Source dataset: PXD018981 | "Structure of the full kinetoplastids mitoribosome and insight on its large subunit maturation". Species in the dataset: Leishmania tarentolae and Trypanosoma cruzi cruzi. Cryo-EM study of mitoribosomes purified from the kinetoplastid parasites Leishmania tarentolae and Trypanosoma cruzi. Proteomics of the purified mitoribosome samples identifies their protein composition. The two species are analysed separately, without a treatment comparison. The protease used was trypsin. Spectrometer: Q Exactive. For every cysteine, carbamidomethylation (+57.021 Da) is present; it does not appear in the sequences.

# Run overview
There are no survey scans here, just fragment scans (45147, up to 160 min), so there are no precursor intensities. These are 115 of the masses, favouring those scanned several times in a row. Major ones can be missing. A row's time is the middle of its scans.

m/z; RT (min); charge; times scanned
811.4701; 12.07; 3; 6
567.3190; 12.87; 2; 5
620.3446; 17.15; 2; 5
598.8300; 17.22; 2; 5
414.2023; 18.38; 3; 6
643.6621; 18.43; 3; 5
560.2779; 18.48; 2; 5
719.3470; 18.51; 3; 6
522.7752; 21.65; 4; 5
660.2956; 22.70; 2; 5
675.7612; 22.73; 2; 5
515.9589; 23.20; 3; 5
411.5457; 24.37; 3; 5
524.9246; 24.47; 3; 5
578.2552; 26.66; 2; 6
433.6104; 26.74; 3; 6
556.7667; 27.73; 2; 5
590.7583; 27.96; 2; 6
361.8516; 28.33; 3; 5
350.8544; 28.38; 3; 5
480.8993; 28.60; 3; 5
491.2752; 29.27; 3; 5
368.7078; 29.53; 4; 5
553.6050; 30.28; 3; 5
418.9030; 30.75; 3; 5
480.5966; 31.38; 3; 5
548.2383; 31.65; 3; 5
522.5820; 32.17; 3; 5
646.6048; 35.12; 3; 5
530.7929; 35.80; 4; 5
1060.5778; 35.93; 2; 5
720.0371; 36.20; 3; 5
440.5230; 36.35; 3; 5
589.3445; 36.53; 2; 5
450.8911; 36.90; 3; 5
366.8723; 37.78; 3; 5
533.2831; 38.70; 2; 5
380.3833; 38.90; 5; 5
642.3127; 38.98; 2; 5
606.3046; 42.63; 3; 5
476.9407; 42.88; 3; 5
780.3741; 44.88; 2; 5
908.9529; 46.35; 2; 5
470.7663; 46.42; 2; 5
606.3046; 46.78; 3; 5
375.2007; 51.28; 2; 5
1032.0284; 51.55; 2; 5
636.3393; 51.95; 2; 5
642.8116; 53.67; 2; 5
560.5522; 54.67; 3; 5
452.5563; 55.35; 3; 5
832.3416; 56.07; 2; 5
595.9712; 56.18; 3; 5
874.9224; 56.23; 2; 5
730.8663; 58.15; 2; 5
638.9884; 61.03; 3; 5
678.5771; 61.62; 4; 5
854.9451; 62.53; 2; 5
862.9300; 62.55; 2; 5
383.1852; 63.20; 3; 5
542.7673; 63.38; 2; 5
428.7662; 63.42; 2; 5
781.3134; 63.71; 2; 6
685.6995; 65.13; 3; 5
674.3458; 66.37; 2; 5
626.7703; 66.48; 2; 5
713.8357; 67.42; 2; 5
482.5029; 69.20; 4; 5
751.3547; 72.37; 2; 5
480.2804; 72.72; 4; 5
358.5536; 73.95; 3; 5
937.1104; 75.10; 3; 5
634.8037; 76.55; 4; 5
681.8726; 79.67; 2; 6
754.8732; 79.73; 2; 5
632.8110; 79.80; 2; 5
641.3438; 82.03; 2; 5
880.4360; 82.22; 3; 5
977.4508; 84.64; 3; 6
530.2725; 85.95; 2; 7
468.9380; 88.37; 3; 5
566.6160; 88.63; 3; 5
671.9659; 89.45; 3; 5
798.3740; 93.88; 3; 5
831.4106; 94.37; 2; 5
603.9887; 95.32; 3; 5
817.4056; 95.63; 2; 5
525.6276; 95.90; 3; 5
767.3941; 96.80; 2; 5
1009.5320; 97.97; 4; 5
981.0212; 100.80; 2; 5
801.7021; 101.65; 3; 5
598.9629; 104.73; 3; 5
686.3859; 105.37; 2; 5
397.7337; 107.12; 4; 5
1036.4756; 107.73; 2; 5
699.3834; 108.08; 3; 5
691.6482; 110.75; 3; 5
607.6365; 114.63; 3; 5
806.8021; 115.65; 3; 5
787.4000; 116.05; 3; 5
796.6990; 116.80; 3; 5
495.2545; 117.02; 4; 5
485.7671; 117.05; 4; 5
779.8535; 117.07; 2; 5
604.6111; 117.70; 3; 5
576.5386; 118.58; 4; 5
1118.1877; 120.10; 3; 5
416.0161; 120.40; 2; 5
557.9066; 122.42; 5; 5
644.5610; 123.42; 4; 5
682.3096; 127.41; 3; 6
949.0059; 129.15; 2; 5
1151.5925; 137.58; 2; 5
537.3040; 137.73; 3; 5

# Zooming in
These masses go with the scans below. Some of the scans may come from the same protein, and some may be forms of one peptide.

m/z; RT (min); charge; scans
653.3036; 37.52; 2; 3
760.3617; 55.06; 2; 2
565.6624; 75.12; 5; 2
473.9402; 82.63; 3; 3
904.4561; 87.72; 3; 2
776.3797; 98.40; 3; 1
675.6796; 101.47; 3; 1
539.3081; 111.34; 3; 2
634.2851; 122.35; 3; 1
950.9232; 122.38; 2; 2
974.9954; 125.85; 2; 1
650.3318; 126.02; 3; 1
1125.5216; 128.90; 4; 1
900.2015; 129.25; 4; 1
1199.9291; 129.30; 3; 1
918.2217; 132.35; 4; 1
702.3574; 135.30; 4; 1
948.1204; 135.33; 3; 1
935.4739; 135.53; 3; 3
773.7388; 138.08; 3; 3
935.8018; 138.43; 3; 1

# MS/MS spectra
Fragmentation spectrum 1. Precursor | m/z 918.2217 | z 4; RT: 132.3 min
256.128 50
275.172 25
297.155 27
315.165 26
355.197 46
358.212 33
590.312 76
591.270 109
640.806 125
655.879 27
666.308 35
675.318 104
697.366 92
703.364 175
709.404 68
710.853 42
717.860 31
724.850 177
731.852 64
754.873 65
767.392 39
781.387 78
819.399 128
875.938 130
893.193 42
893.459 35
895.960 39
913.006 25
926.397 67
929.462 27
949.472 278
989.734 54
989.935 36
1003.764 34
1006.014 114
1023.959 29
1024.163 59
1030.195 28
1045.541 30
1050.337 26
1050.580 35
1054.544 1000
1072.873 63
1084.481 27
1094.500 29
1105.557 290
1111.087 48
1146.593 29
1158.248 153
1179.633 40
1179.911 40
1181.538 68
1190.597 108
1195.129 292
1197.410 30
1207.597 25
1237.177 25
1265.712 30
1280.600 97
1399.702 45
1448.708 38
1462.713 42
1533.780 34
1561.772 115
Ranked matches:
1. VPGTPEQRNWDPAIPLFLEDVDEQGRPPPSVGR as its M+1 isotope 0.99
Source protein: Uncharacterized protein (C3747_37g241, A0A2V2X6K5, Trypanosoma cruzi)
Assignments: 256.13 = int PGT | 355.20 = b4 | 358.21 = int PLF | 590.31 = y11++ | 640.81 = b11++ | 697.37 = y13++ | 703.36 = y19+++ | 709.40 = y7 | 724.85 = b13++ | 754.87 = y14++ | 781.39 = b14++ | 819.40 = y15++ | 875.94 = y16++ | 949.47 = y17++ | 1006.01 = y18++ | 1030.20 = y27+++ | 1045.54 = y19-H2O++ | 1050.58 = y10 | 1054.54 = y19++ | 1105.56 = y29+++ | 1111.09 = y20++ | 1146.59 = y21++ | 1158.25 = y31+++ | 1179.63 = y11 | 1190.60 = y32+++ | 1195.13 = y22++ | 1280.60 = b11 | 1448.71 = b13 | 1533.78 = a14 | 1561.77 = b14

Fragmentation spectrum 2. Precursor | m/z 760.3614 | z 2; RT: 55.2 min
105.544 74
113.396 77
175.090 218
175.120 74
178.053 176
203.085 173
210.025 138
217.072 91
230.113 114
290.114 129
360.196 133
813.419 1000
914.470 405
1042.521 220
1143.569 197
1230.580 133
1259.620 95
Ranked matches:
1. MASSTQTPNELANR 0.99
Source protein: Uncharacterized protein (C3747_37g241, A0A2V2X6K5, Trypanosoma cruzi)
Assignments: 175.09 = a2 | 175.12 = y1 | 203.09 = b2 | 230.11 = int TQ | 290.11 = b3 | 360.20 = y3 | 813.42 = y7 | 914.47 = y8 | 1042.52 = y9 | 1143.57 = y10

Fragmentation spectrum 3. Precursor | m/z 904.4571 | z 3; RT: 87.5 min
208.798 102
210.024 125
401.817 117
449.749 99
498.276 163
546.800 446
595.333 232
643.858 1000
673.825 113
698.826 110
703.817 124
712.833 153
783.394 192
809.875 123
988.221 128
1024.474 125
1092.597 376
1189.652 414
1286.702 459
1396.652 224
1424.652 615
Ranked matches: unknown

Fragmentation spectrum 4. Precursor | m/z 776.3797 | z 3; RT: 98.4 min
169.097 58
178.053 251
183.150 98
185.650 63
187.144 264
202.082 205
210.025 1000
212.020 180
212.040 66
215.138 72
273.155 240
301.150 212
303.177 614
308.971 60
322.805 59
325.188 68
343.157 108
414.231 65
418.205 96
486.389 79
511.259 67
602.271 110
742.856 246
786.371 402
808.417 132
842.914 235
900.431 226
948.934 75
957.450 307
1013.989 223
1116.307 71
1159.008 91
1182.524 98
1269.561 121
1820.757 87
Ranked matches:
1. SGGVLNDISPALPDSNRTDDQR 0.90
Source protein: Putative small GTP-binding protein (C3747_140g94, A0A2V2WBD6, Trypanosoma cruzi)
Assignments: 169.10 = int PA | 202.08 = b3 | 273.16 = a4 | 301.15 = b4 | 303.18 = y2 | 414.23 = b5 | 418.21 = y3 | 602.27 = y10++ | 742.86 = y13++ | 786.37 = y14++ | 842.91 = y15++ | 900.43 = y16++ | 948.93 = y17-NH3++ | 957.45 = y17++ | 1013.99 = y18++

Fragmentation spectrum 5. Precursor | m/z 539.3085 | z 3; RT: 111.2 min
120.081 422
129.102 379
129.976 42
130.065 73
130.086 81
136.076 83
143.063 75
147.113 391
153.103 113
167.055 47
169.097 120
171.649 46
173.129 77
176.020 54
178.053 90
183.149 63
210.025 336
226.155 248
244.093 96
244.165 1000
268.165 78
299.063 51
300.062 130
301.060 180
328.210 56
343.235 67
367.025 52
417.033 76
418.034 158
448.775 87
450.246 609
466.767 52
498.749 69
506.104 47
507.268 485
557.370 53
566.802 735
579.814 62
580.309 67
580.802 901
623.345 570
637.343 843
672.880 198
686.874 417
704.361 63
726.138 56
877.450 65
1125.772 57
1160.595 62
Ranked matches:
1. RRWALTDNFLVPK 0.99
Source protein: Uncharacterized protein (C3747_37g241, A0A2V2X6K5, Trypanosoma cruzi)
Assignments: 120.08 = imm F | 129.10 = y1-H2O | 130.09 = y1-NH3 | 147.11 = y1 | 226.16 = y2-H2O | 244.17 = y2 | 343.24 = y3 | 450.25 = b7++ | 498.75 = b8-NH3++ | 507.27 = b8++ | 580.80 = b9++ | 637.34 = b10++ | 686.87 = b11++ | 1160.60 = b9

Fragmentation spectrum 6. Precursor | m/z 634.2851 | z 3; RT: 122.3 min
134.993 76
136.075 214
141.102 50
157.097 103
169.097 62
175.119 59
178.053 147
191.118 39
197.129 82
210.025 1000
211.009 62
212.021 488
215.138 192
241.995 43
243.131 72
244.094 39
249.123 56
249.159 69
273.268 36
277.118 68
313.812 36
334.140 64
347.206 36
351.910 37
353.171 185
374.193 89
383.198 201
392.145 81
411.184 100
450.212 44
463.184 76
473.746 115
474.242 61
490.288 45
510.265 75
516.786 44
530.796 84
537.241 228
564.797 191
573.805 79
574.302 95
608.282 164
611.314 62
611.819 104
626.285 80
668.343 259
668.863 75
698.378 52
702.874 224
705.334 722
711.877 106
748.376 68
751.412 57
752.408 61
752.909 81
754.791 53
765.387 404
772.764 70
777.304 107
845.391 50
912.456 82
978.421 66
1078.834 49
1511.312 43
Ranked matches:
1. EIADFEFADGTPASMSGR 0.90
Source protein: Uncharacterized protein (C3747_37g241, A0A2V2X6K5, Trypanosoma cruzi)
Assignments: 175.12 = y1 | 215.14 = a2 | 243.13 = b2 | 244.09 = int ADG | 334.14 = int ADF | 353.17 = y7++ | 392.15 = int DFE | 411.18 = b4-H2O | 450.21 = y4 | 463.18 = int ADFE | 537.24 = y5 | 608.28 = y6 | 705.33 = y7 | 845.39 = y9-H2O | 978.42 = y10

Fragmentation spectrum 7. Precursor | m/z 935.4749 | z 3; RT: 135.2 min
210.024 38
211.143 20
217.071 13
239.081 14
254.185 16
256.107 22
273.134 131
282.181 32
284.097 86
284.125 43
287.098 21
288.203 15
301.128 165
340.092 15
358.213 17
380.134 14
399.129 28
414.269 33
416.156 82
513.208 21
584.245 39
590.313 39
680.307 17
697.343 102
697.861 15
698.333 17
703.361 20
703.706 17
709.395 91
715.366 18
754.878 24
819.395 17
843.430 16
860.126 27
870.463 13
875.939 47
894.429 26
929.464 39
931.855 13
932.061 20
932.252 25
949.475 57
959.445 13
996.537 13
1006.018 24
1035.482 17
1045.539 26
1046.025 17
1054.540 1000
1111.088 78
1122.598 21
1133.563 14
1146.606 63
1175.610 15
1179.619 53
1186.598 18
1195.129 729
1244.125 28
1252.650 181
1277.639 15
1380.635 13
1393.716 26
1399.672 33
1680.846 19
Ranked matches:
1. NWDPAIPLFLEDVDEQGRPPPSVGR 0.99
Source protein: Uncharacterized protein (C3747_37g241, A0A2V2X6K5, Trypanosoma cruzi)
Assignments: 211.14 = int IP | 273.13 = a2 | 282.18 = int PAI | 284.13 = int DPA | 301.13 = b2 | 358.21 = int PLF | 399.13 = b3-NH3 | 416.16 = b3 | 513.21 = b4 | 584.25 = b5 | 590.31 = y11++ | 680.31 = b6-NH3 | 697.34 = b6 | 709.40 = y7 | 715.37 = int PLFLED | 754.88 = y14++ | 819.40 = y15++ | 875.94 = y16++ | 929.46 = p-H2O+++ | 949.48 = y17++ | 1006.02 = y18++ | 1045.54 = y19-H2O++ | 1046.03 = y19-NH3++ | 1054.54 = b9 | 1111.09 = y20++ | 1146.61 = y21++ | 1179.62 = y11 | 1186.60 = y22-NH3++ | 1195.13 = y22++ | 1244.13 = y23-NH3++ | 1252.65 = y23++ | 1277.64 = y12-NH3 | 1393.72 = y13

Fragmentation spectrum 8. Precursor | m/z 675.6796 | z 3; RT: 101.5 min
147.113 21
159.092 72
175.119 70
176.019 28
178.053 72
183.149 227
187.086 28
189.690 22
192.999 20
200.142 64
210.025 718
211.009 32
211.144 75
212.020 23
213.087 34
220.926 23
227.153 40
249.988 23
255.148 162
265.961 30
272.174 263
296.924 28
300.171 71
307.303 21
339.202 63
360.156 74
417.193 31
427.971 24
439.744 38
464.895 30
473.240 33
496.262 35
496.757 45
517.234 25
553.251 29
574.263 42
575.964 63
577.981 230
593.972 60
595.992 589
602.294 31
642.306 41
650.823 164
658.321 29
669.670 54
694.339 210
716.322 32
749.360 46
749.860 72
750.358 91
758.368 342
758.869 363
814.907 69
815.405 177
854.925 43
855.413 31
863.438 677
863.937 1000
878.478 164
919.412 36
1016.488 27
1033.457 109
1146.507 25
Ranked matches:
1. WLPIQSPPDREFQQQR 0.98
Source protein: Uncharacterized protein (C3747_143g90, A0A2V2W8B2, Trypanosoma cruzi)
Assignments: 159.09 = imm W | 175.12 = y1 | 272.17 = a2 | 300.17 = b2 | 339.20 = int PIQ | 496.26 = y7++ | 575.96 = y14+++ | 602.29 = y9++ | 642.31 = y10-NH3++ | 650.82 = y10++ | 694.34 = y11++ | 749.36 = y12-H2O++ | 749.86 = y12-NH3++ | 750.36 = y12-NH3++ 13C | 758.37 = y12++ | 758.87 = y12++ 13C | 814.91 = y13++ | 854.93 = y14-NH3++ | 863.44 = y14++ | 863.94 = y14++ 13C
Another precursor seems to contribute: EMRPGYGQNLPDFIMKK (3+, m/z 675.34): 147.11 = y1 | 417.19 = b3 | 878.48 = y7 | 919.41 = b8 | 1033.46 = b9

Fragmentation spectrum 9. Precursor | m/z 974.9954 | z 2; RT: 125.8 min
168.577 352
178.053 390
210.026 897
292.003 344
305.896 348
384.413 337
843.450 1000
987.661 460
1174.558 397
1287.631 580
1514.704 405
Ranked matches:
1. SSLFNLLSEDPTMPNRK 0.60
2. something else 0.40
Source protein: Putative small GTP-binding protein (C3747_140g94, A0A2V2WBD6, Trypanosoma cruzi), if the peptide is right
Assignments: 843.45 = y7 | 1174.56 = y10 | 1287.63 = y11 | 1514.70 = b14-H2O

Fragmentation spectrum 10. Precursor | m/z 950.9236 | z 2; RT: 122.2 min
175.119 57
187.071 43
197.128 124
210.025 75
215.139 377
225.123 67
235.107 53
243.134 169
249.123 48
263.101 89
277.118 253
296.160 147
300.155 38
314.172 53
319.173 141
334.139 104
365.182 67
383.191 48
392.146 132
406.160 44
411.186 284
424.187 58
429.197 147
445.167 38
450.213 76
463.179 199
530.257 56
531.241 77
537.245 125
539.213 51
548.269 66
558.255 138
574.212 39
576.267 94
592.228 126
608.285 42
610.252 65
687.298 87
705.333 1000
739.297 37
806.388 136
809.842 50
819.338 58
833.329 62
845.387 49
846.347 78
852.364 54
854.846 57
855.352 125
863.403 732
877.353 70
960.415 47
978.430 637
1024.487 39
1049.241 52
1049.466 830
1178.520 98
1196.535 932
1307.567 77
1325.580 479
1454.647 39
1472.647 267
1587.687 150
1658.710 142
The same neutral mass as scan 6, in a different charge state and at about the same time. Shared peaks include that scan's b2, y1, y4, y5, y6, y7 and y10.
Ranked matches:
1. EIADFEFADGTPASMSGR 0.99
Source protein: Uncharacterized protein (C3747_37g241, A0A2V2X6K5, Trypanosoma cruzi)
Assignments: 175.12 = y1 | 187.07 = int AD | 215.14 = a2 | 225.12 = b2-H2O | 235.11 = int DF-CO | 243.13 = b2 | 249.12 = int FE-CO | 263.10 = int DF | 277.12 = int FE | 296.16 = b3-H2O | 300.16 = int IAD | 314.17 = b3 | 319.17 = y3 | 334.14 = int ADF | 392.15 = int DFE | 411.19 = b4-H2O | 424.19 = int FEF | 429.20 = b4 | 450.21 = y4 | 463.18 = int ADFE | 537.25 = y5 | 539.21 = int DFEF | 548.27 = a5 | 558.26 = b5-H2O | 576.27 = b5 | 608.29 = y6 | 687.30 = b6-H2O | 705.33 = y7 | 806.39 = y8 | 845.39 = y9-H2O | 863.40 = y9 | 960.42 = y10-H2O | 978.43 = y10 | 1049.47 = y11 | 1196.54 = y12 | 1307.57 = y13-H2O | 1325.58 = y13 | 1454.65 = y14-H2O | 1472.65 = y14 | 1587.69 = y15 | 1658.71 = y16

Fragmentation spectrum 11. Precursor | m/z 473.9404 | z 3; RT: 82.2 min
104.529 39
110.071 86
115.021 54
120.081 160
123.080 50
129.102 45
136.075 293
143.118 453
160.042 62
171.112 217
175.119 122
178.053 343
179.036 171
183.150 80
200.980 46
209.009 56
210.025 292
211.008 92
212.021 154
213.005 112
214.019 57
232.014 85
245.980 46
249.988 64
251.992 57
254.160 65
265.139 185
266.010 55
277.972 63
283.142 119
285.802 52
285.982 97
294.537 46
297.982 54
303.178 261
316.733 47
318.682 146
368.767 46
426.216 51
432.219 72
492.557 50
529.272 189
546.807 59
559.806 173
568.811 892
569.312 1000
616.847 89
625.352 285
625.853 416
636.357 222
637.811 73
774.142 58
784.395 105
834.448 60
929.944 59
Ranked matches:
1. GLLPRVPGTPEQR 0.99
Source protein: Uncharacterized protein (C3747_37g241, A0A2V2X6K5, Trypanosoma cruzi)
Assignments: 143.12 = a2 | 171.11 = b2 | 175.12 = y1 | 265.14 = y4++ | 303.18 = y2 | 432.22 = y3 | 529.27 = y4 | 559.81 = y10-H2O++ | 568.81 = y10++ | 569.31 = y10++ 13C | 616.85 = y11-NH3++ | 625.35 = y11++ | 625.85 = y11++ 13C | 784.40 = y7

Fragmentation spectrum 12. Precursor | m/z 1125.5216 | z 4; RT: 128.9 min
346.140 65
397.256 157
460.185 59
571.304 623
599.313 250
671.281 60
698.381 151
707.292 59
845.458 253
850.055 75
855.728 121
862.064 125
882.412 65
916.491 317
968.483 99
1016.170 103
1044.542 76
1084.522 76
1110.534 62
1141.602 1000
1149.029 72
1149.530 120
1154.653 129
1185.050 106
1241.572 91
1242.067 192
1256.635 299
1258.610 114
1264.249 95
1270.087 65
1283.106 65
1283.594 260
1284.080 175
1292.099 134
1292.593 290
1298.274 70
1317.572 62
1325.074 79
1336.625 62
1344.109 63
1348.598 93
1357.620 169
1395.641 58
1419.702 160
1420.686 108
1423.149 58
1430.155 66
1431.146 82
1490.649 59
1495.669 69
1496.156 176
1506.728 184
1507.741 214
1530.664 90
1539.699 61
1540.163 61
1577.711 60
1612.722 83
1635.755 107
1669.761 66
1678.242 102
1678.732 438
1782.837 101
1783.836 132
Ranked matches:
1. MASSTQTPNELANRHEGETLEANTMFESYDPQAFVSDHIK as its M+3 isotope 0.90
Source protein: Uncharacterized protein (C3747_37g241, A0A2V2X6K5, Trypanosoma cruzi)
Assignments: 397.26 = y3 | 460.19 = b5-H2O | 571.30 = y10++ | 599.31 = y5 | 698.38 = y6 | 707.29 = b7 | 845.46 = y7 | 916.49 = y8 | 1044.54 = y9 | 1084.52 = b20++ | 1141.60 = y10 | 1149.03 = b21++ | 1149.53 = b21++ 13C | 1241.57 = b23++ | 1242.07 = b23++ 13C | 1256.64 = y11 | 1283.11 = b24-H2O++ | 1283.59 = b24-NH3++ | 1292.10 = b24++ | 1292.59 = b24++ 13C | 1336.63 = y23++ | 1348.60 = b25-H2O++ | 1357.62 = b25++ | 1419.70 = y12 | 1431.15 = b26++ | 1495.67 = b27++ | 1506.73 = y13 | 1507.74 = y13 13C | 1530.66 = b28-NH3++ | 1635.76 = y14 | 1678.24 = b30++ | 1678.73 = b30++ 13C | 1782.84 = y15 | 1783.84 = y15 13C

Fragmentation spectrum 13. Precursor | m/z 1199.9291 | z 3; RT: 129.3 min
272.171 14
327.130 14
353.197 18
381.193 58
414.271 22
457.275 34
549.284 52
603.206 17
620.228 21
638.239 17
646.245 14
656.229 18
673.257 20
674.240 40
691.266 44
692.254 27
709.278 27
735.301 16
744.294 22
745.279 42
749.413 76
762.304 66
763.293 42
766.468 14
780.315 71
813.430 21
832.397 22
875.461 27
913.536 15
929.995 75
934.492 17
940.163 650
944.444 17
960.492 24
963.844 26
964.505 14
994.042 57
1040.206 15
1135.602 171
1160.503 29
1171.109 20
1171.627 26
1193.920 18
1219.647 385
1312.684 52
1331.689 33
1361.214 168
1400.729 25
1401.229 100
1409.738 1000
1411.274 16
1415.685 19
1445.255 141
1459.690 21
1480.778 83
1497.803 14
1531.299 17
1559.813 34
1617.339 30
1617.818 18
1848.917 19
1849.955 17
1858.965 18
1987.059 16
Ranked matches:
1. SNYDGTAAPPWPAPGEKPTYPSALSEFPLQRPR 0.99
Source protein: Uncharacterized protein (C3747_37g241, A0A2V2X6K5, Trypanosoma cruzi)
Assignments: 272.17 = y2 | 381.19 = int PPW | 457.28 = y7++ | 549.28 = int PPWPA | 620.23 = b6-H2O | 638.24 = b6 | 691.27 = b7-H2O | 692.25 = b7-NH3 | 709.28 = b7 | 749.41 = y13++ | 762.30 = b8-H2O | 763.29 = b8-NH3 | 766.47 = y6 | 780.32 = b8 | 913.54 = y7 | 930.00 = y16++ | 994.04 = y17++ | 1135.60 = y20++ | 1160.50 = b11 | 1171.11 = y21++ | 1193.92 = p-H2O+++ | 1219.65 = y22++ | 1312.68 = y23++ | 1361.21 = y24++ | 1400.73 = y25-H2O++ | 1401.23 = y25-NH3++ | 1409.74 = y25++ | 1445.26 = y26++ | 1480.78 = y27++ | 1497.80 = y13 | 1531.30 = y28++ | 1559.81 = y29++ | 1617.34 = y30++ | 1858.97 = y16 | 1987.06 = y17

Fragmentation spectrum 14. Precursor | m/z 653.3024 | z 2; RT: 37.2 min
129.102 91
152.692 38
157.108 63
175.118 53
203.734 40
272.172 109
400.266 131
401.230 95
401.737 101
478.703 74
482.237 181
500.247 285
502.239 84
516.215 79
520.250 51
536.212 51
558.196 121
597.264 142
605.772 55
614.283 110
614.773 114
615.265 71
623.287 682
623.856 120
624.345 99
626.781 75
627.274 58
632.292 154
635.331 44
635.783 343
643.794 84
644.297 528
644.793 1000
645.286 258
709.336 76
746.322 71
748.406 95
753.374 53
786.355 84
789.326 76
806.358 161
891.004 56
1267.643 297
Ranked matches: not identified

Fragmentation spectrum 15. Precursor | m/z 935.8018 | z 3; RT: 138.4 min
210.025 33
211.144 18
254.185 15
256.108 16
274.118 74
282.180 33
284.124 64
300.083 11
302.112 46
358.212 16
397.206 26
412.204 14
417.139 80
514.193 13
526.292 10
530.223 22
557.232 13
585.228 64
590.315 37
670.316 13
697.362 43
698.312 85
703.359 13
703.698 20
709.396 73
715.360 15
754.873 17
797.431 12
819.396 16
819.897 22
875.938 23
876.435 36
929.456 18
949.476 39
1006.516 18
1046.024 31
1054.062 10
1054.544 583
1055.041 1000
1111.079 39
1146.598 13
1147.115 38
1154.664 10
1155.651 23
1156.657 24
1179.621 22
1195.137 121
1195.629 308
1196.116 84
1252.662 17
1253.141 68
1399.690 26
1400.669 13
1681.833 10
Relative to scan 7, the neutral mass is about 0.98 Da heavier. The peaks in common include scan 7's y11++, y14++, y15++, y16++, y17++, y20++, y21++ and y22++. Shifted by that mass: scan 7's b2 to 302.11, b3 to 417.14, b4 to 514.19, b5 to 585.23, b6 to 698.31.
Ranked matches:
1. N(+0.98)WDPAIPLFLEDVDEQGRPPPSVGR 0.98
Source protein: Uncharacterized protein (C3747_37g241, A0A2V2X6K5, Trypanosoma cruzi)
Assignments: 211.14 = int IP | 274.12 = a2 | 282.18 = int PAI | 284.12 = int DPA | 302.11 = b2 | 358.21 = int PLF | 397.21 = int DPAI | 417.14 = b3 | 514.19 = b4 | 557.23 = a5 | 585.23 = b5 | 590.32 = y11++ | 670.32 = a6 | 697.36 = y13++ | 698.31 = b6 | 709.40 = y7 | 715.36 = int PLFLED | 754.87 = y14++ | 819.40 = y15++ | 819.90 = y15++ 13C | 875.94 = y16++ | 876.44 = y16++ 13C | 949.48 = y17++ | 1046.02 = y19-NH3++ | 1054.54 = y19++ | 1055.04 = y19++ 13C | 1111.08 = y20++ | 1146.60 = y21++ | 1179.62 = y11 | 1195.14 = y22++ | 1195.63 = y22++ 13C

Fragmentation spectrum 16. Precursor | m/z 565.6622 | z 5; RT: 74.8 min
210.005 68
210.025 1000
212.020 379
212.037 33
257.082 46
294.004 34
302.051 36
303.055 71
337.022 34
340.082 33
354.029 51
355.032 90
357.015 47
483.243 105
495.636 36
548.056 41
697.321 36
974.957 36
Ranked matches: no reliable match

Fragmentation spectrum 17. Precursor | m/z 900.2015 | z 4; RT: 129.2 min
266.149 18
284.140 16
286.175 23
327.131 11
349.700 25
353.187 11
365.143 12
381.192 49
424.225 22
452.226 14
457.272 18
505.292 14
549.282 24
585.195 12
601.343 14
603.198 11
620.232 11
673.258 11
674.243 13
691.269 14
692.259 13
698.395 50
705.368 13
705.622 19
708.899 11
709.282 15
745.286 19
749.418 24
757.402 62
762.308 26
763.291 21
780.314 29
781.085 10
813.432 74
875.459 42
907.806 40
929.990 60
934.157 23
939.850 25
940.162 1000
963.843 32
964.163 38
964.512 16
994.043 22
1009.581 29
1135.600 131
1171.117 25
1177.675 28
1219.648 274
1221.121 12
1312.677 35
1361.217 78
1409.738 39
Same neutral mass as scan 13, in a different charge state and at about the same time. The peaks in common include that scan's y16++, y17++, y20++, y21++, y22++, y23++, y24++ and y25++.
Ranked matches:
1. SNYDGTAAPPWPAPGEKPTYPSALSEFPLQRPR 0.90
Source protein: Uncharacterized protein (C3747_37g241, A0A2V2X6K5, Trypanosoma cruzi)
Assignments: 266.15 = int APP | 284.14 = int PW | 365.14 = b3 | 381.19 = int PPW | 452.23 = int APPW | 457.27 = y7++ | 549.28 = int PPWPA | 620.23 = b6-H2O | 691.27 = b7-H2O | 692.26 = b7-NH3 | 709.28 = b7 | 749.42 = y13++ | 757.40 = y20+++ | 762.31 = b8-H2O | 763.29 = b8-NH3 | 780.31 = b8 | 781.09 = y21+++ | 813.43 = y22+++ | 875.46 = y23+++ | 907.81 = y24+++ | 929.99 = y16++ | 940.16 = y25+++ | 963.84 = y26+++ | 994.04 = y17++ | 1135.60 = y20++ | 1171.12 = y21++ | 1219.65 = y22++ | 1312.68 = y23++ | 1361.22 = y24++ | 1409.74 = y25++

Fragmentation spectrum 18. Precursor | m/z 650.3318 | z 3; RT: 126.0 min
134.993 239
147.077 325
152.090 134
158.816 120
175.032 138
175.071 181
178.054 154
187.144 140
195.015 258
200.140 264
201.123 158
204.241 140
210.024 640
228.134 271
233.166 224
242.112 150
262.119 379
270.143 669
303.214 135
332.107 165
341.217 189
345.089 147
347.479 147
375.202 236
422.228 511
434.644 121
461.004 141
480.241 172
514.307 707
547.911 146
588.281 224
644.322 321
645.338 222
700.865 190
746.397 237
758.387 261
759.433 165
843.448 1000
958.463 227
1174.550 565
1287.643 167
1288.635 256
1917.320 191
Ranked matches:
1. SSLFNLLSEDPTMPNRK 0.99
Source protein: Putative small GTP-binding protein (C3747_140g94, A0A2V2WBD6, Trypanosoma cruzi)
Assignments: 147.08 = a2 | 175.07 = b2 | 200.14 = int NL-CO | 201.12 = int SL | 228.13 = int NL | 262.12 = int FN | 270.14 = b3-H2O | 303.21 = y2 | 332.11 = int SED | 341.22 = int NLL | 375.20 = int LFN | 422.23 = y7++ | 514.31 = y4 | 644.32 = y11++ | 700.87 = y12++ | 746.40 = y6 | 843.45 = y7 | 1174.55 = y10 | 1287.64 = y11

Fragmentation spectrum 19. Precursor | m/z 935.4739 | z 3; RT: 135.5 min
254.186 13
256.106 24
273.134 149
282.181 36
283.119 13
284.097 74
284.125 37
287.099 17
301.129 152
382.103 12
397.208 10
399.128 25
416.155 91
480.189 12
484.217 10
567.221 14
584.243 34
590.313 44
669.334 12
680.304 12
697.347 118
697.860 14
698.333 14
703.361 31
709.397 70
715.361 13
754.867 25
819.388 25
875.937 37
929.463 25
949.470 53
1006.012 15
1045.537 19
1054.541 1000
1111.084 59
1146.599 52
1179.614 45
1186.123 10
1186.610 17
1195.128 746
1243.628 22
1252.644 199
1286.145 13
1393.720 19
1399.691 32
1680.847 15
Same precursor as scan 7 and at about the same time. Shared peaks include that scan's y15++, y16++, y17++, y18++, y20++, y21++, y22++ and y23++.
Ranked matches:
1. NWDPAIPLFLEDVDEQGRPPPSVGR 0.99
Source protein: Uncharacterized protein (C3747_37g241, A0A2V2X6K5, Trypanosoma cruzi)
Assignments: 273.13 = a2 | 282.18 = int PAI | 283.12 = b2-H2O | 284.10 = b2-NH3 | 284.13 = int DPA | 301.13 = b2 | 397.21 = int DPAI | 399.13 = b3-NH3 | 416.16 = b3 | 567.22 = b5-NH3 | 584.24 = b5 | 590.31 = y11++ | 680.30 = b6-NH3 | 709.40 = y7 | 715.36 = int PLFLED | 754.87 = y14++ | 819.39 = y15++ | 875.94 = y16++ | 929.46 = p-H2O+++ | 949.47 = y17++ | 1006.01 = y18++ | 1045.54 = y19-H2O++ | 1054.54 = b9 | 1111.08 = y20++ | 1146.60 = y21++ | 1179.61 = y11 | 1186.12 = y22-H2O++ | 1186.61 = y22-NH3++ | 1195.13 = y22++ | 1243.63 = y23-H2O++ | 1252.64 = y23++ | 1393.72 = y13

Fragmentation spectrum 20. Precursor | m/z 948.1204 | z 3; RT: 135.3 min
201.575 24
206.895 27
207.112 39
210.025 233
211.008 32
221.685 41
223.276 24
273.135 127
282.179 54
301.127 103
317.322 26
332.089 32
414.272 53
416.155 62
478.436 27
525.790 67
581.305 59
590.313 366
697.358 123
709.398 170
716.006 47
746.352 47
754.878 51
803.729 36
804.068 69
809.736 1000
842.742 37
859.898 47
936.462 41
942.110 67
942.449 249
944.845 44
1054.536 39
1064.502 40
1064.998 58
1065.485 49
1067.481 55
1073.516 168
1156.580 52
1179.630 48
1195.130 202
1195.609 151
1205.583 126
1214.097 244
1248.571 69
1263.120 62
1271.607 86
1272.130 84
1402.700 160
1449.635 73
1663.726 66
Ranked matches:
1. NWDPAIPLFLEDVDEQGRPPPSVGR, carrying a calcium ion in place of two protons (+37.947 Da) at an undetermined site 0.40
2. something else 0.60
Source protein: Uncharacterized protein (C3747_37g241, A0A2V2X6K5, Trypanosoma cruzi), if the peptide is right
Assignments: 273.14 = a2 | 282.18 = int PAI | 301.13 = b2 | 416.16 = b3 | 525.79 = y10++ | 581.31 = y11-H2O++ | 590.31 = y11++ | 697.36 = y13++ | 709.40 = y7 | 746.35 = y14-NH3++ | 754.88 = y14++ | 809.74 = y22+++ | 942.11 = p-H2O+++ | 942.45 = p-NH3+++ | 1054.54 = b9 | 1064.50 = y19-H2O++ | 1065.00 = y19-NH3++ | 1067.48 = b18++ | 1073.52 = y19++ | 1156.58 = y21-H2O++ | 1179.63 = y11 | 1205.58 = y22-NH3++ | 1214.10 = y22++ | 1263.12 = y23-NH3++ | 1271.61 = y23++ | 1449.64 = b12 | 1663.73 = b14

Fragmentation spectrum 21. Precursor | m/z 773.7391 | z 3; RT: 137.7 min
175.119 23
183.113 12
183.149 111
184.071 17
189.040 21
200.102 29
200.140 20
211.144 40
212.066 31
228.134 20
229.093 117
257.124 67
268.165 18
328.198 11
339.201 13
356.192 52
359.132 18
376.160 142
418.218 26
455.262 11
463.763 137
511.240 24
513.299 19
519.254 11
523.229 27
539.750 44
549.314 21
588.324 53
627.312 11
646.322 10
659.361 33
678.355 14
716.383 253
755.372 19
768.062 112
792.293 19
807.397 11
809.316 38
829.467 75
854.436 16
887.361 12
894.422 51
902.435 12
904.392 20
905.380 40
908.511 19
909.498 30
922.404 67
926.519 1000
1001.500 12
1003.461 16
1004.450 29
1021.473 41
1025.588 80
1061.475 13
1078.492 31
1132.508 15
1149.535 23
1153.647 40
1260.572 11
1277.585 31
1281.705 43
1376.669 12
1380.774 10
Ranked matches: unassigned

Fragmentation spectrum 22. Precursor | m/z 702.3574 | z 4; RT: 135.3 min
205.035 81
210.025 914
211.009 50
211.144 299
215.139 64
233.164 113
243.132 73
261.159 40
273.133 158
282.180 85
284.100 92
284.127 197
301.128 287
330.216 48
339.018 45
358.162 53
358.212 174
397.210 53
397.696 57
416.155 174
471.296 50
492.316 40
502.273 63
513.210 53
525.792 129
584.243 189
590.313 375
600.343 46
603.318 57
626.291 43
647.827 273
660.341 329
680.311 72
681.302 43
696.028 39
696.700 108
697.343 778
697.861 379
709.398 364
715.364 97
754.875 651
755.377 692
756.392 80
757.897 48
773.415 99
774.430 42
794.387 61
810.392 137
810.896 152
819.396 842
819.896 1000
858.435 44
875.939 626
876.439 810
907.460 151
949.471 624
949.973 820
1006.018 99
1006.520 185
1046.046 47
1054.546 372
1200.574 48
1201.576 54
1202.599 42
Ranked matches:
1. NWDPAIPLFLEDVDEQGRPPPSVGR as its M+2 isotope 0.99
Source protein: Uncharacterized protein (C3747_37g241, A0A2V2X6K5, Trypanosoma cruzi)
Assignments: 211.14 = int IP | 215.14 = int LE-CO | 233.16 = int LF-CO | 243.13 = int LE | 261.16 = int LF | 273.13 = a2 | 282.18 = int PAI | 284.10 = b2-NH3 | 301.13 = b2 | 358.16 = int LED | 358.21 = int PLF | 397.21 = int DPAI | 416.16 = b3 | 471.30 = int IPLF | 492.32 = int PAIPL | 513.21 = b4 | 525.79 = y10++ | 584.24 = b5 | 590.31 = y11++ | 647.83 = y12++ | 709.40 = y7 | 715.36 = int PLFLED | 754.88 = y14++ | 755.38 = y14++ 13C | 794.39 = b7 | 810.39 = y15-H2O++ | 810.90 = y15-H2O++ 13C | 819.40 = y15++ | 819.90 = y15++ 13C | 875.94 = y16++ | 876.44 = y16++ 13C | 907.46 = b8 | 949.47 = y17++ | 949.97 = y17++ 13C | 1006.02 = y18++ | 1006.52 = y18++ 13C

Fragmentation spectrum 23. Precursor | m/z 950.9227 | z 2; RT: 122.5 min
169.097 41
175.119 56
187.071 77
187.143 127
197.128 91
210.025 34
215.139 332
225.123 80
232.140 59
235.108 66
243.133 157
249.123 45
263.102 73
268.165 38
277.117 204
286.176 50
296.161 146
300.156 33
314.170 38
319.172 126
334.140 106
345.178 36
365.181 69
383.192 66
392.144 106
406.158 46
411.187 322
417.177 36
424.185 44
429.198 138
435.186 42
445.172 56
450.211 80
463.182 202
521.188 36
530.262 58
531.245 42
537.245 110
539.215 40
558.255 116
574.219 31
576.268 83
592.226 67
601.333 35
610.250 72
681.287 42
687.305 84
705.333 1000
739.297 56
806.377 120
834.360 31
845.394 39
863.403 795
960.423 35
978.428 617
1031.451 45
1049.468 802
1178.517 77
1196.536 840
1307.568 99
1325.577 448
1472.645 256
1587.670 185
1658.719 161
The same precursor as scan 10 and at about the same time. The peaks in common include scan 10's y9, y10, y11, y12, y13, y14, y15 and y16.
Ranked matches:
1. EIADFEFADGTPASMSGR 0.99
Source protein: Uncharacterized protein (C3747_37g241, A0A2V2X6K5, Trypanosoma cruzi)
Assignments: 169.10 = int PA | 175.12 = y1 | 187.07 = int AD | 215.14 = a2 | 225.12 = b2-H2O | 232.14 = y2 | 235.11 = int DF-CO | 243.13 = b2 | 249.12 = int FE-CO | 263.10 = int DF | 277.12 = int FE | 286.18 = a3 | 296.16 = b3-H2O | 300.16 = int IAD | 314.17 = b3 | 319.17 = y3 | 334.14 = int ADF | 392.14 = int DFE | 411.19 = b4-H2O | 424.19 = int FEF | 429.20 = b4 | 450.21 = y4 | 463.18 = int ADFE | 537.25 = y5 | 539.22 = int DFEF | 558.26 = b5-H2O | 576.27 = b5 | 687.31 = b6-H2O | 705.33 = y7 | 806.38 = y8 | 834.36 = b7-H2O | 845.39 = y9-H2O | 863.40 = y9 | 960.42 = y10-H2O | 978.43 = y10 | 1031.45 = y11-H2O | 1049.47 = y11 | 1196.54 = y12 | 1307.57 = y13-H2O | 1325.58 = y13 | 1472.65 = y14 | 1587.67 = y15 | 1658.72 = y16

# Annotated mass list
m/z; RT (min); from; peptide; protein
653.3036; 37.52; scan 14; not assigned; -
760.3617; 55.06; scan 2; MASSTQTPNELANR; Uncharacterized protein (A0A2V2X6K5)
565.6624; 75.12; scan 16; not assigned; -
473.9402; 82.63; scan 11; GLLPRVPGTPEQR; Uncharacterized protein (A0A2V2X6K5)
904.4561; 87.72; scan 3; not assigned; -
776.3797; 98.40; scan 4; SGGVLNDISPALPDSNRTDDQR; Putative small GTP-binding protein (A0A2V2WBD6)
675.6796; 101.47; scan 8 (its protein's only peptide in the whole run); WLPIQSPPDREFQQQR; Uncharacterized protein (A0A2V2W8B2) (rests on one peptide)
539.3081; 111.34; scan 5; RRWALTDNFLVPK; Uncharacterized protein (A0A2V2X6K5)
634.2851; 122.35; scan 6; EIADFEFADGTPASMSGR; Uncharacterized protein (A0A2V2X6K5)
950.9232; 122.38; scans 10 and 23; EIADFEFADGTPASMSGR; Uncharacterized protein (A0A2V2X6K5)
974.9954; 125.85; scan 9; SSLFNLLSEDPTMPNRK (uncertain); Putative small GTP-binding protein (A0A2V2WBD6), if the peptide is right
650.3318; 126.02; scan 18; SSLFNLLSEDPTMPNRK; Putative small GTP-binding protein (A0A2V2WBD6)
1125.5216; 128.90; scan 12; MASSTQTPNELANRHEGETLEANTMFESYDPQAFVSDHIK as its M+3 isotope; Uncharacterized protein (A0A2V2X6K5)
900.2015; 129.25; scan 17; SNYDGTAAPPWPAPGEKPTYPSALSEFPLQRPR; Uncharacterized protein (A0A2V2X6K5)
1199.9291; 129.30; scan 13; SNYDGTAAPPWPAPGEKPTYPSALSEFPLQRPR; Uncharacterized protein (A0A2V2X6K5)
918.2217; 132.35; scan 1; VPGTPEQRNWDPAIPLFLEDVDEQGRPPPSVGR as its M+1 isotope; Uncharacterized protein (A0A2V2X6K5)
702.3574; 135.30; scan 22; NWDPAIPLFLEDVDEQGRPPPSVGR as its M+2 isotope; Uncharacterized protein (A0A2V2X6K5)
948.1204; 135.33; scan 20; NWDPAIPLFLEDVDEQGRPPPSVGR with a calcium ion in place of two protons (+37.947 Da); the site is not settled (only a guess); Uncharacterized protein (A0A2V2X6K5), if the peptide is right
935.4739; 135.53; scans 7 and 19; NWDPAIPLFLEDVDEQGRPPPSVGR; Uncharacterized protein (A0A2V2X6K5)
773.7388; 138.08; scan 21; not assigned; -
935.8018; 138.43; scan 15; N(+0.98)WDPAIPLFLEDVDEQGRPPPSVGR; Uncharacterized protein (A0A2V2X6K5)

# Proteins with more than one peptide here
- Scans 1, 2, 5, 6, 7, 10, 11, 12, 13, 15, 17, 19, 22 and 23: 8 peptides of Uncharacterized protein (C3747_37g241, A0A2V2X6K5, Trypanosoma cruzi). These scans cover residues 29-61, 87-104, 133-170, 181-220 and 232-244 of its 255 residues. Scan 20 may belong here too.
- Scans 4 and 18: 2 peptides of Putative small GTP-binding protein (C3747_140g94, A0A2V2WBD6, Trypanosoma cruzi). These scans cover residues 64-85 and 116-132 of its 571 residues. Scan 9 may belong here too.